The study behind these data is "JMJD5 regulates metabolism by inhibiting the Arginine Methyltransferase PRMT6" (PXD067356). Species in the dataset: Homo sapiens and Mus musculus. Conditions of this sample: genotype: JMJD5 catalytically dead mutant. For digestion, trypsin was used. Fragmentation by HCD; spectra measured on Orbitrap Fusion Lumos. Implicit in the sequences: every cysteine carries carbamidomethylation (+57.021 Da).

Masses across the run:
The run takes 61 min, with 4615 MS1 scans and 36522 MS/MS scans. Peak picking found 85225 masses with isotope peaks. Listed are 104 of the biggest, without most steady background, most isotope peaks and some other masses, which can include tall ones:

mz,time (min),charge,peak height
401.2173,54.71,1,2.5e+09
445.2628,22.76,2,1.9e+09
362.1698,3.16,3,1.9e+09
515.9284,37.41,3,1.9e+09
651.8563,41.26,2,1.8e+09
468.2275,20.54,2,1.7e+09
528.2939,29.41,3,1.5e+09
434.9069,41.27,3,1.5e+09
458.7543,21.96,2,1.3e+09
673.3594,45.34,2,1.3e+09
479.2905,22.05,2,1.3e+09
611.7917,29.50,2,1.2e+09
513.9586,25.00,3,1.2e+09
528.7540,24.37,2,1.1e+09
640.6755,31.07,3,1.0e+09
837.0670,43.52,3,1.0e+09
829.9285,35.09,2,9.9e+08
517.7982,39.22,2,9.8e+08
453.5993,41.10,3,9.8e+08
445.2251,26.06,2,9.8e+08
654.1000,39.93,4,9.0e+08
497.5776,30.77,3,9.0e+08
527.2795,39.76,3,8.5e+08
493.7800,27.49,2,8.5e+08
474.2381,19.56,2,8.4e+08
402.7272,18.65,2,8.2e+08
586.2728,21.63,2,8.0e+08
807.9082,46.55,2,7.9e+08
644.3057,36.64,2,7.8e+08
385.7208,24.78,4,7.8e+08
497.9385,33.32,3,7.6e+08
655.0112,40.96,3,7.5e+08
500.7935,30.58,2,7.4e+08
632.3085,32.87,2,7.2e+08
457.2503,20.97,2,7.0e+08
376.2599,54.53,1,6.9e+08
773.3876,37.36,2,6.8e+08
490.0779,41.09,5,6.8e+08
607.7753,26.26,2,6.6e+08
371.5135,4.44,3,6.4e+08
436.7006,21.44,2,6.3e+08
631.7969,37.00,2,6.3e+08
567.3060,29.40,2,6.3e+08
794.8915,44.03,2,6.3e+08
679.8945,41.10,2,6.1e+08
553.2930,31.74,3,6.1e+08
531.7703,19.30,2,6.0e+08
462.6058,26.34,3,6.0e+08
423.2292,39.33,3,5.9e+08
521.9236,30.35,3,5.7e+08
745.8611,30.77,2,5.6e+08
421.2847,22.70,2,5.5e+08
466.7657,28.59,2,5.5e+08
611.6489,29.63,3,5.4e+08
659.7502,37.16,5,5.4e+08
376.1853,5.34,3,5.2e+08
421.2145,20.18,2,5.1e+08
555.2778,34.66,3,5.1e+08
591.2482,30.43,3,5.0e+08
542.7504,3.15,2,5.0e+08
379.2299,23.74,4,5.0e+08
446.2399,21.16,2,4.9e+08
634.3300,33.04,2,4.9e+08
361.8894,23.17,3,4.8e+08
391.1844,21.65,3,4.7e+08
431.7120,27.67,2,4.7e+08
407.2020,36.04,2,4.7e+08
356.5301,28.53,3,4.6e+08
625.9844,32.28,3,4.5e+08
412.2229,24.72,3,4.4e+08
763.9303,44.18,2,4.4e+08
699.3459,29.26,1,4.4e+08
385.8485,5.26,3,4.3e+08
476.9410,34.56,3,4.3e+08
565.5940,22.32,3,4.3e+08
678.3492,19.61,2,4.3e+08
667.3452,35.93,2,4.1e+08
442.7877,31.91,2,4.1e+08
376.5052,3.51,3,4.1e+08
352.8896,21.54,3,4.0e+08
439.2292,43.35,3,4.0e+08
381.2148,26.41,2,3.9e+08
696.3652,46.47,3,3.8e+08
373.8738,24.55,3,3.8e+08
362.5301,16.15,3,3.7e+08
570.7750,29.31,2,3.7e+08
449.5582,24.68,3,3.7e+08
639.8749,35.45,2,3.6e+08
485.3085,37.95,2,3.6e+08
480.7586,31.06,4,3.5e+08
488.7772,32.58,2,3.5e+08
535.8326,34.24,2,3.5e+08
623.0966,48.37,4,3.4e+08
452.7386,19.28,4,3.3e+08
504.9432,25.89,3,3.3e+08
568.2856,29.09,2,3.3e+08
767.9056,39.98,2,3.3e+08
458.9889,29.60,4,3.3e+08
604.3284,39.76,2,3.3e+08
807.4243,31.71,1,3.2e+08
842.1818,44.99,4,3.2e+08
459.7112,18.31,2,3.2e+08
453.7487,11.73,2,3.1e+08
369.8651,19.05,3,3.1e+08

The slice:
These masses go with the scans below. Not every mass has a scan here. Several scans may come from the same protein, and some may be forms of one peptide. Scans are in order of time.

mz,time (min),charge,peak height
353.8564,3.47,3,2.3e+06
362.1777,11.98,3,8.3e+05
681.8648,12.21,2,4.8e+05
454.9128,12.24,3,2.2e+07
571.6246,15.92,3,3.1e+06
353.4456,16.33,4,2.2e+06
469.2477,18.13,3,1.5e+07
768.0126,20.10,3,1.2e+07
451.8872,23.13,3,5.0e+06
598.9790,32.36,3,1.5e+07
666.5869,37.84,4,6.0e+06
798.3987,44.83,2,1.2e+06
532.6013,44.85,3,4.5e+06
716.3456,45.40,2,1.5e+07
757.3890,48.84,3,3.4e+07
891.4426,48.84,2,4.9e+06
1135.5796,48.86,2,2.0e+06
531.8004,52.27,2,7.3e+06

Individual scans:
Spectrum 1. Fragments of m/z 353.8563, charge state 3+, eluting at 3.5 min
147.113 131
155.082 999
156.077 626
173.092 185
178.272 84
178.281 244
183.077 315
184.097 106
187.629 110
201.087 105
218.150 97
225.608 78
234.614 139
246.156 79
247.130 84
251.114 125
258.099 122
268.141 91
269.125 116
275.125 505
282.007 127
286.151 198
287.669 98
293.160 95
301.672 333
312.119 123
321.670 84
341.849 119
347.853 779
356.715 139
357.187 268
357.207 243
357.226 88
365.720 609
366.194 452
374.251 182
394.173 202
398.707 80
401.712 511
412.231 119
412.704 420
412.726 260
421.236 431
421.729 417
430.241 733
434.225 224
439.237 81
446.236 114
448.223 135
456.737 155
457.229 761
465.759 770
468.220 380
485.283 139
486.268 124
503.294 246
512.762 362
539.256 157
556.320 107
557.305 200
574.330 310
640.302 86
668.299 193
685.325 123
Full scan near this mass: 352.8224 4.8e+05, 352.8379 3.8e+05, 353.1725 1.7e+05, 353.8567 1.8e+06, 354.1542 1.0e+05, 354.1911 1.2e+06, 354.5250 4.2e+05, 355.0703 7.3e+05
Fragment assignments: precursor-H2O^3 (347.853), y8^2 (465.759), b8^2 (457.229), y7^2 (430.241), y6^2 (365.720), y7-H2O^2 (421.236), b7-H2O^2 (412.704), y7-NH3^2 (421.729), b4-H2O (468.220), b2-H2O (183.077), y5 (574.330), int AER (357.187), y4 (503.294), y6-NH3^2 (357.207), y5-NH3 (557.305), int ER (286.151), b6-H2O (668.299), a2 (173.092), y3 (374.251), b5-H2O (539.256), y6-H2O^2 (356.715), b4-H2O^2 (234.614), y4-H2O (485.283), b8-H2O^2 (448.223), y1 (147.113), y4-NH3 (486.268), b3-H2O (312.119), y3^2 (187.629), y5-H2O (556.320), b2 (201.087), y5^2 (287.669), y2 (218.150), int ER-H2O (268.141), y3-NH3 (357.226)
Top hit: EAERAERAK
Probability correct: 99%
Source protein: Apoptotic chromatin condensation inducer in the nucleus (ACIN1, Q9UKV3)

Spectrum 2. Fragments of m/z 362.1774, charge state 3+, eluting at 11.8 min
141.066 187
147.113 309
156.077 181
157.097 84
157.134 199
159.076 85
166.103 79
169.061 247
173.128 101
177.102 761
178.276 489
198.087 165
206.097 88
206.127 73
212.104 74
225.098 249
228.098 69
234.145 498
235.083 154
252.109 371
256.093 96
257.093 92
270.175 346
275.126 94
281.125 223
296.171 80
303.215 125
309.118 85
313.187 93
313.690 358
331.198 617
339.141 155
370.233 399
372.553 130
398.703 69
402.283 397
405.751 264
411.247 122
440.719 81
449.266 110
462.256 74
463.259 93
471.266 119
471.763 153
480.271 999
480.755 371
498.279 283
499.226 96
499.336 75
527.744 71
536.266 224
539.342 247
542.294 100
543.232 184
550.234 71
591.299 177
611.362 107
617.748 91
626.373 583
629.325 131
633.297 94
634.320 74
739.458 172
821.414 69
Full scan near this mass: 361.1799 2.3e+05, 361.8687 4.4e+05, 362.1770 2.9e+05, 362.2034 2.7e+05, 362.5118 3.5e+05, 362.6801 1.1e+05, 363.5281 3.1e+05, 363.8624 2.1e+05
Fragment assignments: a2 (177.102), y3 (331.198), y2 (234.145), y1 (147.113), b5 (543.232), int NHS (339.141), y6 (629.325), y5 (542.294), y3-H2O (313.187), y3-H2O^2 (157.097), y8^2 (440.719), y3^2 (166.103)
Top hit: GFNHSPNPSK
Probability correct: 99%
Source protein: Zinc finger protein 195 (ZNF195, O14628)
Looks chimeric with: EGSALSHVRK [z=3] - y2 (303.215), y3 (402.283), y4 (539.342), y5 (626.373), y6 (739.458)

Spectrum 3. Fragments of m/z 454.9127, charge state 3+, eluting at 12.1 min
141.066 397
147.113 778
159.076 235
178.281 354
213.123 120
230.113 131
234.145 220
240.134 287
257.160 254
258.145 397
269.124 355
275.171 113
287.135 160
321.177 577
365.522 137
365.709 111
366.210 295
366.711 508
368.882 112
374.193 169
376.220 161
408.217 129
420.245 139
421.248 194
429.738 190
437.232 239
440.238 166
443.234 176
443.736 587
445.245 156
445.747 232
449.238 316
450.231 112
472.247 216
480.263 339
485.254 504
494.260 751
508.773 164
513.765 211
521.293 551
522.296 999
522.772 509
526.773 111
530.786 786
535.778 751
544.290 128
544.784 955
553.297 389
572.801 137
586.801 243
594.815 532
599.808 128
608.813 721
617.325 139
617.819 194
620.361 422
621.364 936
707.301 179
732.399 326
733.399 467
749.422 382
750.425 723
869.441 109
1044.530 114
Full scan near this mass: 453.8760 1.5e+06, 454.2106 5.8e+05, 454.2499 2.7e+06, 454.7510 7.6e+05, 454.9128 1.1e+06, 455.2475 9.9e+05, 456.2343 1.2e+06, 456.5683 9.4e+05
Fragment assignments: b10^2 (544.784), y1 (147.113), b9^2 (494.260), b10-H2O^2 (535.778), b11^2 (608.813), b8^2 (443.736), y11-H2O^2 (594.815), b9-H2O^2 (485.254), y2-NH3 (258.145), precursor-NH3^3 (449.238), y2-H2O (257.160), y3 (376.220), b7^2 (408.217), b11-H2O^2 (599.808), y2 (275.171), b8-NH3 (869.441)
Top hit: RRWGASTATTQK
Probability correct: 90%
Source protein: Apoptotic chromatin condensation inducer in the nucleus (ACIN1, Q9UKV3)

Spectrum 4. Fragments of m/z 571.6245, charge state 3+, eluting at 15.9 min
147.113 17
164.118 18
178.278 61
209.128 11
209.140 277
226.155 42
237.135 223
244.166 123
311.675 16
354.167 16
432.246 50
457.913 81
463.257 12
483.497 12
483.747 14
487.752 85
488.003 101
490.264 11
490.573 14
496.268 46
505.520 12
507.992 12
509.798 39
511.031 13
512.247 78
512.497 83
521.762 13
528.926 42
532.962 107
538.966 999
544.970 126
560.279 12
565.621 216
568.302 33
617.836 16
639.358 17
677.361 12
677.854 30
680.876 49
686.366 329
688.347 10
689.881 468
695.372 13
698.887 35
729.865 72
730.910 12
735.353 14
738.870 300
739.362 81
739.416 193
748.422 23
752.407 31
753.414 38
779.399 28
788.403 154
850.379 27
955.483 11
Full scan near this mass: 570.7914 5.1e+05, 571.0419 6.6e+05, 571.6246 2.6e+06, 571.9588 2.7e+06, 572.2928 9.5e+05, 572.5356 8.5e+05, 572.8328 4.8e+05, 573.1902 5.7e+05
Fragment assignments: precursor-H3PO4^3 (538.966), y12-H3PO4^2 (689.881), b12-H3PO4^2 (686.366), y12^2 (738.870), a2 (209.140), b2 (237.135), precursor-H2O^3 (565.621), y13-H3PO4^2 (739.416), y13^2 (788.403), y2 (244.166), y12-H2O^2 (729.865), b7^2 (432.246), y2-H2O (226.155), y7-H3PO4 (752.407), y13-H2O^2 (779.399), y7 (850.379), y1 (147.113), y11-H3PO4^2 (639.358), b5^2 (311.675), b12^2 (735.353), y11^2 (688.347)
Top hit: HVTQRLQPERGS[+79.9663]PK
Probability correct: 95%
Source protein: Apoptotic chromatin condensation inducer in the nucleus (ACIN1, Q9UKV3)

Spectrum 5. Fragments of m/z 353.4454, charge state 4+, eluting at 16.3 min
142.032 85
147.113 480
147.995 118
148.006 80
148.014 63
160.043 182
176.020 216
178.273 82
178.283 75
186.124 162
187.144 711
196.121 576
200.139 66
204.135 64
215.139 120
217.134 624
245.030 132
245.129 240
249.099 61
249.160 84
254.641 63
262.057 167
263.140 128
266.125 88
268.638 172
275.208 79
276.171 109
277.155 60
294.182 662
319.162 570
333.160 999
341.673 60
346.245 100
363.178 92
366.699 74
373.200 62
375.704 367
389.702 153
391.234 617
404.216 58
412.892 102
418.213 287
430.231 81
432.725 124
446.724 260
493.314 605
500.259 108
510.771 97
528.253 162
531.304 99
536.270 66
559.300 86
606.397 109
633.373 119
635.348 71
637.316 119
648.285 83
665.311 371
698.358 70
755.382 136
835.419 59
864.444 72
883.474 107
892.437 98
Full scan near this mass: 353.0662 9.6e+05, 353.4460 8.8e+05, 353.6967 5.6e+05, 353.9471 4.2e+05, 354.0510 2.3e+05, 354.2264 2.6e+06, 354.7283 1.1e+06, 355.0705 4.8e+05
Fragment assignments: b5^2 (333.160), y2 (294.182), int PF-CO (217.134), y3 (391.234), y3^2 (196.121), y1 (147.113), b5 (665.311), b7^2 (418.213), b8^2 (446.724), int PF (245.129), b4^2 (268.638), int QRNE (528.253), int GK (186.124), b6^2 (389.702), y6 (633.373), a5 (637.316), y2-H2O (276.171), b8 (892.437), b9^2 (510.771), b2 (266.125), b10^2 (559.300), b5-NH3 (648.285), a8 (864.444), b4 (536.270), b10^3 (373.200), b2-NH3 (249.099), y2-NH3 (277.155), b7 (835.419), b3-H2O (404.216)
Top hit: HQRNEIGGKPFK
Probability correct: 99%
Source protein: Zinc finger protein 195 (ZNF195, O14628)

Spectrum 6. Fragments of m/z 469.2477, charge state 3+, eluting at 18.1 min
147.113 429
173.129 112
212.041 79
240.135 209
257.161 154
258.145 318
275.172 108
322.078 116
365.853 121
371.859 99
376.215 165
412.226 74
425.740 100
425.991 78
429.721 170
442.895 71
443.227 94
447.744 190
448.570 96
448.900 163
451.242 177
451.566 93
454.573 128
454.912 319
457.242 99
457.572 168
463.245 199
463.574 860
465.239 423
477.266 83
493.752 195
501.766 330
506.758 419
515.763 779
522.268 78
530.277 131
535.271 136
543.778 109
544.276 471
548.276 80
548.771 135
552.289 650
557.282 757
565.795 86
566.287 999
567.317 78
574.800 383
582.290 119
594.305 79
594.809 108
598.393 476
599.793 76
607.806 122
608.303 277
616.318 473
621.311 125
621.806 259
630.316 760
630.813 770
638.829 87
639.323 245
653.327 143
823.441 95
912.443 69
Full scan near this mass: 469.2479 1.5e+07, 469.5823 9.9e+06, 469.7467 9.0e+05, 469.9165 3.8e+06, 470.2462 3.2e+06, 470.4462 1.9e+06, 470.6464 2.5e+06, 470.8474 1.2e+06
Fragment assignments: b10^2 (566.287), precursor-NH3^3 (463.574), b9^2 (515.763), b11^2 13C (630.813), b11^2 (630.316), b10-H2O^2 (557.282), y1 (147.113), b8^2 (465.239), b9-H2O^2 (506.758), y2-NH3 (258.145), b11-NH3^2 (621.806), precursor-H2O^3 (463.245), b7^2 (429.721), y2-H2O (257.161), b5-NH3 (653.327), b11-H2O^2 (621.311), b4-NH3 (582.290), y11-H2O^2 (594.809), y2 (275.172), y4 (477.266), b8-NH3 (912.443)
Top hit: [+43.0058]-RRWGASTATTQK
Probability correct: 25%
Source protein: Apoptotic chromatin condensation inducer in the nucleus (ACIN1, Q9UKV3), if the peptide is right

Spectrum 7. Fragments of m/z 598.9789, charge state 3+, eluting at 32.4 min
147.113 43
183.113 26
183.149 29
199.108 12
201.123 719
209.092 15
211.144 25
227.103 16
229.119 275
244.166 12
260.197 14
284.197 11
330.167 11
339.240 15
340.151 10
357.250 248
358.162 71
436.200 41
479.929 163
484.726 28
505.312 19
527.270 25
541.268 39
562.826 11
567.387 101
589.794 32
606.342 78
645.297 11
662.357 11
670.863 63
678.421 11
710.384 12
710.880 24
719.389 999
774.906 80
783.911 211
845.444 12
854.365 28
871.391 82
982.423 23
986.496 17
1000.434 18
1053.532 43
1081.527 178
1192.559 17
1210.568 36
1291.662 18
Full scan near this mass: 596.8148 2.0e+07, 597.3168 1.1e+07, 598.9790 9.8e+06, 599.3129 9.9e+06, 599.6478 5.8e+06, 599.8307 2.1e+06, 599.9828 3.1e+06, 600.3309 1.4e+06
Fragment assignments: y13^2 (719.389), a2 (201.123), b2 (229.119), y3 (357.250), y14^2 (783.911), y13^3 (479.929), y5 (567.387), y14-H2O^2 (774.906), y11^2 (606.342), b3 (358.162), y12^2 (670.863), y1 (147.113), int PL-CO (183.149), int PL (211.144), y13-NH3^2 (710.880), y9^2 (505.312), int EP (227.103), int EP-H2O (209.092), y3-H2O (339.240), y2 (260.197), int EP-CO (199.108), y13-H2O^2 (710.384), y6-NH3 (678.421), y5^2 (284.197), a3 (330.167), y10^2 (562.826), b3-H2O (340.151)
Top hit: DLEPESDRSAQPLPLK
Probability correct: 99%
Source protein: Apoptotic chromatin condensation inducer in the nucleus (ACIN1, Q9UKV3)

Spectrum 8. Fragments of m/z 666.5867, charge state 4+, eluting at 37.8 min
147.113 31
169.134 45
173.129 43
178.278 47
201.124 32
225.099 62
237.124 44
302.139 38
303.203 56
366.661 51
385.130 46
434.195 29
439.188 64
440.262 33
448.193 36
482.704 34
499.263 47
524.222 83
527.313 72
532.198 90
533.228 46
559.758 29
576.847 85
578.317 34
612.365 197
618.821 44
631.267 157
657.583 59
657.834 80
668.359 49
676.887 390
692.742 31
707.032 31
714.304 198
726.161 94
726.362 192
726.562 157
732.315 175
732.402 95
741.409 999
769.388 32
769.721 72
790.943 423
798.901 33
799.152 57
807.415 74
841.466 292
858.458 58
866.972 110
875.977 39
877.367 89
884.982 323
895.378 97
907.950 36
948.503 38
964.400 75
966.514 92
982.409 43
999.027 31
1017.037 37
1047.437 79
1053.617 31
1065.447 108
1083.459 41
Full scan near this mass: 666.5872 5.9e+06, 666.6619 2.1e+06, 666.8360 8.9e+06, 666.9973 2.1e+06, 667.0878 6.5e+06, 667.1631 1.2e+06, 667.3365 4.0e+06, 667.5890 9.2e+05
Fragment assignments: y14^2 (741.409), y15^2 (790.943), y13^2 (676.887), y17^2 (884.982), y16^2 (841.466), b6-H2O (714.304), y12^2 (612.365), b6 (732.315), b5 (631.267), b9-H2O (1065.447), b7 (895.378), y14-H2O^2 (732.402), y18^2 (966.514), b4 (532.198), b7-H2O (877.367), y11^2 (576.847), b8-H2O (964.400), y10^2 (527.313), b7-H2O^2 (439.188), b2 (225.099), y3 (303.203), b6^2 (366.661), b9-H2O^2 (533.228), b3 (385.130), int VT-CO (173.129), b8 (982.409), b9 (1083.459), y17-H2O^2 (875.977), y19^2 (1017.037), b7^2 (448.193), b8-H2O^2 (482.704), y4 (440.262), int VT (201.124), y1 (147.113), y10 (1053.617)
Top hit: SHCFVTYSTVEEAVATRTALHGVK
Probability correct: 99%
Source protein: Apoptotic chromatin condensation inducer in the nucleus (ACIN1, Q9UKV3)

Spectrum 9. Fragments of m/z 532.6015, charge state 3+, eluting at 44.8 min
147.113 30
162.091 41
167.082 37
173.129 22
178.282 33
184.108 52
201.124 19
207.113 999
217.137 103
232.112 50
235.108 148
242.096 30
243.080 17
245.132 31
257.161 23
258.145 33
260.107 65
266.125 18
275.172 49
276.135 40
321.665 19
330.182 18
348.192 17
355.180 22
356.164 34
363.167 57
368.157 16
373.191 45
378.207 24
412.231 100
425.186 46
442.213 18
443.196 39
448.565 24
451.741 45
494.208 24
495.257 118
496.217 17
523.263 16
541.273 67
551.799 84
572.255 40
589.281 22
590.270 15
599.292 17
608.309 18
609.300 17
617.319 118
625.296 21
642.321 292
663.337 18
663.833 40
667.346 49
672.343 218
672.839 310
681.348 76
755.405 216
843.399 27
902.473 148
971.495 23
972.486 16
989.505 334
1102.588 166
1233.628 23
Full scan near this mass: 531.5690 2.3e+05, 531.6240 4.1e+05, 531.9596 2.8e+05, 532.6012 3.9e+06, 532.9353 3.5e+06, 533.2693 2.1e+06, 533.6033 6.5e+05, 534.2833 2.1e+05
Fragment assignments: a2 (207.113), y8 (989.505), y11-NH3^2 (672.839), y5 (642.321), y11-H2O^2 (672.343), y6 (755.405), y9 (1102.588), y7 (902.473), b2 (235.108), y10^2 (617.319), y8^2 (495.257), int ML-CO (217.137), y3 (412.231), y9^2 (551.799), y11^2 (681.348), y4 (541.273), int QM (260.107), b3 (363.167), int QM-CO (232.112), y2 (275.172), y7^2 (451.741), int QML (373.191), int FQ (276.135), y2-NH3 (258.145), int ML (245.132), y1 (147.113), y6^2 (378.207), b4 (494.208), y10 (1233.628), y8-H2O (971.495), y2-H2O (257.161), int LS-CO (173.129), b5-H2O (589.281), y5-NH3 (625.296), y5^2 (321.665), int LS (201.124), y10-H2O^2 (608.309), int LSF-H2O (330.182), int HQ (266.125), int LSF (348.192), int TEHQ (496.217), y4-H2O (523.263), y8-NH3 (972.486), int TEH (368.157), b5-NH3 (590.270)
Top hit: SFQMLSFLTEHQK
Probability correct: 99%
Source protein: Zinc finger protein 195 (ZNF195, O14628)

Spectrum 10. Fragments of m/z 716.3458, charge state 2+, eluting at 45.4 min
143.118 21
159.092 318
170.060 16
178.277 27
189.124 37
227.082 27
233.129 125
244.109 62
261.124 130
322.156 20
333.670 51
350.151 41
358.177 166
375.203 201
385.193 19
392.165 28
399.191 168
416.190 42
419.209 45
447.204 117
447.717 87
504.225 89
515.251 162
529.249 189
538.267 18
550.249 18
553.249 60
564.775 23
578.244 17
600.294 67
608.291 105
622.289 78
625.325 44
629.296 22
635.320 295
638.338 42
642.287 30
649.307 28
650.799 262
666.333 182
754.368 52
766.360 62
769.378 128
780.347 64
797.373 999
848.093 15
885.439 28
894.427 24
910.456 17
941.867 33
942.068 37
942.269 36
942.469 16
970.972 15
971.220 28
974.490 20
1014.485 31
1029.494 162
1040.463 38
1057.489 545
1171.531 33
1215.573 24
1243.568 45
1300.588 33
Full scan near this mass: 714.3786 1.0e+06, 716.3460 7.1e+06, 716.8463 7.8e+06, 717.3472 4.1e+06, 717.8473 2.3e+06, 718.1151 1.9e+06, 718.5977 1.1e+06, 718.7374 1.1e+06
Fragment assignments: b6 (797.373), b8 (1057.489), W immonium (159.092), y5 (635.320), b10^2 (650.799), y3 (375.203), b8^2 (529.249), b5 (666.333), b6^2 (399.191), a8 (1029.494), int PY (261.124), a6 (769.378), int PY-CO (233.129), int PYW (447.204), int PYWG (504.225), b7^2 (447.717), b9^2 (622.289), b6-NH3 (780.347), y6 (766.360), int WG (244.109), b4 (553.249), b5^2 (333.670), b9 (1243.568), b3 (416.190), a5 (638.338), int YW (350.151), b8-NH3 (1040.463), y2 (189.124), b10 (1300.588), b10-NH3^2 (642.287), b5-NH3 (649.307), int MPY (392.165), a9 (1215.573), b7 (894.427), int YW-CO (322.156), y4 (538.267), int MPYW (578.244)
Top hit: [+43.0058]-ESRHLMPYWGI
Probability correct: 75%
Source protein: Dual specificity protein phosphatase 14 (DUSP14, O95147), if the peptide is right

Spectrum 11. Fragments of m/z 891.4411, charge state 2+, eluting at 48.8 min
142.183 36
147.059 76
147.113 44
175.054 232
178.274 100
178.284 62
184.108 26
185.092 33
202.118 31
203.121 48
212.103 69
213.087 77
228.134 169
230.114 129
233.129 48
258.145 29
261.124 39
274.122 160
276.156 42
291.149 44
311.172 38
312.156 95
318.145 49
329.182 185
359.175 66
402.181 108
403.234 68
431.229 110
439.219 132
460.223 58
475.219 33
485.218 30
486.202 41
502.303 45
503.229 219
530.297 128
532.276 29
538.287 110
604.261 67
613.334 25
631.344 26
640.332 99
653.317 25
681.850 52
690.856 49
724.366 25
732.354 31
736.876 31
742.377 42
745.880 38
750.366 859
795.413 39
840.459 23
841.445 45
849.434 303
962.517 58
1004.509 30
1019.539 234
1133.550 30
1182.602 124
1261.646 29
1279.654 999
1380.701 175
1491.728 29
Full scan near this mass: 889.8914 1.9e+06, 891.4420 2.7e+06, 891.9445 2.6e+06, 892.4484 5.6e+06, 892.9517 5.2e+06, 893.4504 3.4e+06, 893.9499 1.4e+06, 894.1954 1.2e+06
Fragment assignments: y11 (1279.654), y6 (750.366), y7 (849.434), y9 (1019.539), b1 (175.054), b4 (503.229), int VQT (329.182), y12 (1380.701), int VQ (228.134), b2 (274.122), y3 (439.219), int QT (230.114), int PYGIV (530.297), y10 (1182.602), int PYGI (431.229), y4 (538.287), b3 (402.181), y11^2 (640.332), int VPD (312.156), int PD (213.087), a1 (147.059), int QT-H2O (212.103), int PDVYE (604.261), y8 (962.517), y12-H2O^2 (681.850), y12^2 (690.856), int PYG (318.145), int PY-CO (233.129), y1 (147.113), y2 (276.156), b4-NH3 (486.202), y14-H2O^2 (795.413), int PY (261.124), y13-H2O^2 (745.880), int VQT-H2O (311.172), int PDVY (475.219), int PD-CO (185.092), int QT-CO (202.118), y6-H2O (732.354), b4-H2O (485.218), y2-H2O (258.145), y13-NH3 (1491.728), y11-H2O (1261.646), y5 (653.317)
Top hit: [+43.0058]-MVQTPYGIVPDVYEK
Probability correct: 85%
Source protein: Dual specificity protein phosphatase 14 (DUSP14, O95147)

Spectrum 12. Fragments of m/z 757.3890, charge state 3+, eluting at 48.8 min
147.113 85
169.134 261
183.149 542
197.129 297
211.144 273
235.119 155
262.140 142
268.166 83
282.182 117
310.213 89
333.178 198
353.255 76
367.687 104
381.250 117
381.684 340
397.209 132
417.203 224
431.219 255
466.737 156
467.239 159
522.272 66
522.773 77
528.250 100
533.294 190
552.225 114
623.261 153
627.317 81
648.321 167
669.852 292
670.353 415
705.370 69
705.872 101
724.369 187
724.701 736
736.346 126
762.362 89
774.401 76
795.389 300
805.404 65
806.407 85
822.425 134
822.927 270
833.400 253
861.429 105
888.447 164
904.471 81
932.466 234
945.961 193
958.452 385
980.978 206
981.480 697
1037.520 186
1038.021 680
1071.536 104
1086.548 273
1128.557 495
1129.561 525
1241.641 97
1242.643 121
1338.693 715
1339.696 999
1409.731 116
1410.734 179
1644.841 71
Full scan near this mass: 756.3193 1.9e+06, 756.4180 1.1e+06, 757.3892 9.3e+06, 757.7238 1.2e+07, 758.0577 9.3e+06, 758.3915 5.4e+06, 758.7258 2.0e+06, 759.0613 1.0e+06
Fragment assignments: y12 13C (1339.696), y12 (1338.693), y10 13C (1129.561), y10 (1128.557), y12^2 13C (670.353), y8 (958.452), y7 (795.389), b2 (197.129), y12^2 (669.852), a2 (169.134), b8^2 (431.219), b9 (932.466), y18^2 (980.978), y3 (333.178), y5 (533.294), b7 (724.369), y19^2 (1037.520), y13 13C (1410.734), y6 (648.321), b9^2 13C (467.239), b9^2 (466.737), y2 (262.140), y15^2 (822.425), int PLAD (397.209), y11 13C (1242.643), b4 (381.250), int PLA (282.182), y13 (1409.731), b8 (861.429), y9 (1071.536), y13^2 13C (705.872), int PLADM (528.250), y11 (1241.641), b3 (310.213), y1 (147.113), int PIG (268.166), b6 (627.317), a9 (904.471), a4 (353.255), y13^2 (705.370)
Top hit: VPLADMPHAPIGLYFDTVADK
Probability correct: 99%
Source protein: Dual specificity protein phosphatase 14 (DUSP14, O95147)

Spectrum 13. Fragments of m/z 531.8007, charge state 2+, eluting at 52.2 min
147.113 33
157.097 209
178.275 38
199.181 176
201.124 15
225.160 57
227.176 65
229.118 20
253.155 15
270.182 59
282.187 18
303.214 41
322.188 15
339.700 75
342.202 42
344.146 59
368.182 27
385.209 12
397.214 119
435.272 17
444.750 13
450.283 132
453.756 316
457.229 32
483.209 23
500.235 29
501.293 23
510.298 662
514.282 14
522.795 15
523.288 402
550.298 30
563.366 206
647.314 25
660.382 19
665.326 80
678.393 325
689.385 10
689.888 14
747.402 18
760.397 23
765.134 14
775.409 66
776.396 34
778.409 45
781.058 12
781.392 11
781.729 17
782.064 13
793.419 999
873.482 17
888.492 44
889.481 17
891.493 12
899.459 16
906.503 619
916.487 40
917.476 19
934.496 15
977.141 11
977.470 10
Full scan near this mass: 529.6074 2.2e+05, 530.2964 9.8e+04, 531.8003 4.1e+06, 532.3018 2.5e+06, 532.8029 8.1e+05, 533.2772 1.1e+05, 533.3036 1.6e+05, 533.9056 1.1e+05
Fragment assignments: y6 (793.419), y7 (906.503), precursor-NH3^2 (523.288), y5 (678.393), y7^2 (453.756), b1 (157.097), y4 (563.366), y3 (450.283), y6^2 (397.214), y5^2 (339.700), y6-H2O (775.409), b2 (270.182), int LDD (344.146), y7-H2O (888.492), y2 (303.214), b7 (916.487), y6-NH3 (776.396), y1 (147.113), int LDDL (457.229), b4 (500.235), int LD (229.118), y5-H2O (660.382), y4^2 (282.187), y7-NH3 (889.481), b7-NH3 (899.459), int LD-CO (201.124), precursor-H2O^2 (522.795), y7-H2O^2 (444.750), b3 (385.209)
Top hit: [+43.0058]-LLDDLFRK
Probability correct: 60%
Source protein: Apoptotic chromatin condensation inducer in the nucleus (ACIN1, Q9UKV3), if the peptide is right

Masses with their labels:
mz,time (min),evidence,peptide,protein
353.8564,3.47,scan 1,EAERAERAK,ACIN1
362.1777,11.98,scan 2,GFNHSPNPSK,ZNF195
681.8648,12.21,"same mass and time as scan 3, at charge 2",RRWGASTATTQK,ACIN1
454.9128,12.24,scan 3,RRWGASTATTQK,ACIN1
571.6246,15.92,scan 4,HVTQRLQPERGS[+79.9663]PK,ACIN1
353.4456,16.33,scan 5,HQRNEIGGKPFK,ZNF195
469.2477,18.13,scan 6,[+43.0058]-RRWGASTATTQK (only a guess),"ACIN1, if the peptide is right"
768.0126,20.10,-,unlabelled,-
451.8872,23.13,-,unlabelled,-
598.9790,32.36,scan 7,DLEPESDRSAQPLPLK,ACIN1
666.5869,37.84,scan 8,SHCFVTYSTVEEAVATRTALHGVK,ACIN1
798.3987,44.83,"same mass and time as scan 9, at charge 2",SFQMLSFLTEHQK,ZNF195
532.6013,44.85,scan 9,SFQMLSFLTEHQK,ZNF195
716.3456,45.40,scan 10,[+43.0058]-ESRHLMPYWGI (uncertain),"DUSP14, if the peptide is right"
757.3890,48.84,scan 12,VPLADMPHAPIGLYFDTVADK,DUSP14
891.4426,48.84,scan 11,[+43.0058]-MVQTPYGIVPDVYEK,DUSP14
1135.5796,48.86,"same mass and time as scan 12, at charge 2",VPLADMPHAPIGLYFDTVADK,DUSP14
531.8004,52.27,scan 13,[+43.0058]-LLDDLFRK (uncertain),"ACIN1, if the peptide is right"

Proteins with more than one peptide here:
- Scans 1, 3, 4, 7 and 8: 5 peptides of Apoptotic chromatin condensation inducer in the nucleus (ACIN1, Q9UKV3). These scans cover residues 517-532, 718-731, 849-860, 1050-1073 and 1238-1246 of its 1341 residues. Scans 6 and 13 may belong here too.
- Scans 2, 5 and 9: 3 peptides of Zinc finger protein 195 (ZNF195, O14628). These scans cover residues 252-264 and 390-411 of its 629 residues.
- Scans 11 and 12: 2 peptides of Dual specificity protein phosphatase 14 (DUSP14, O95147). These scans cover residues 76-96 and 173-187 of its 198 residues. Scan 10 may belong here too.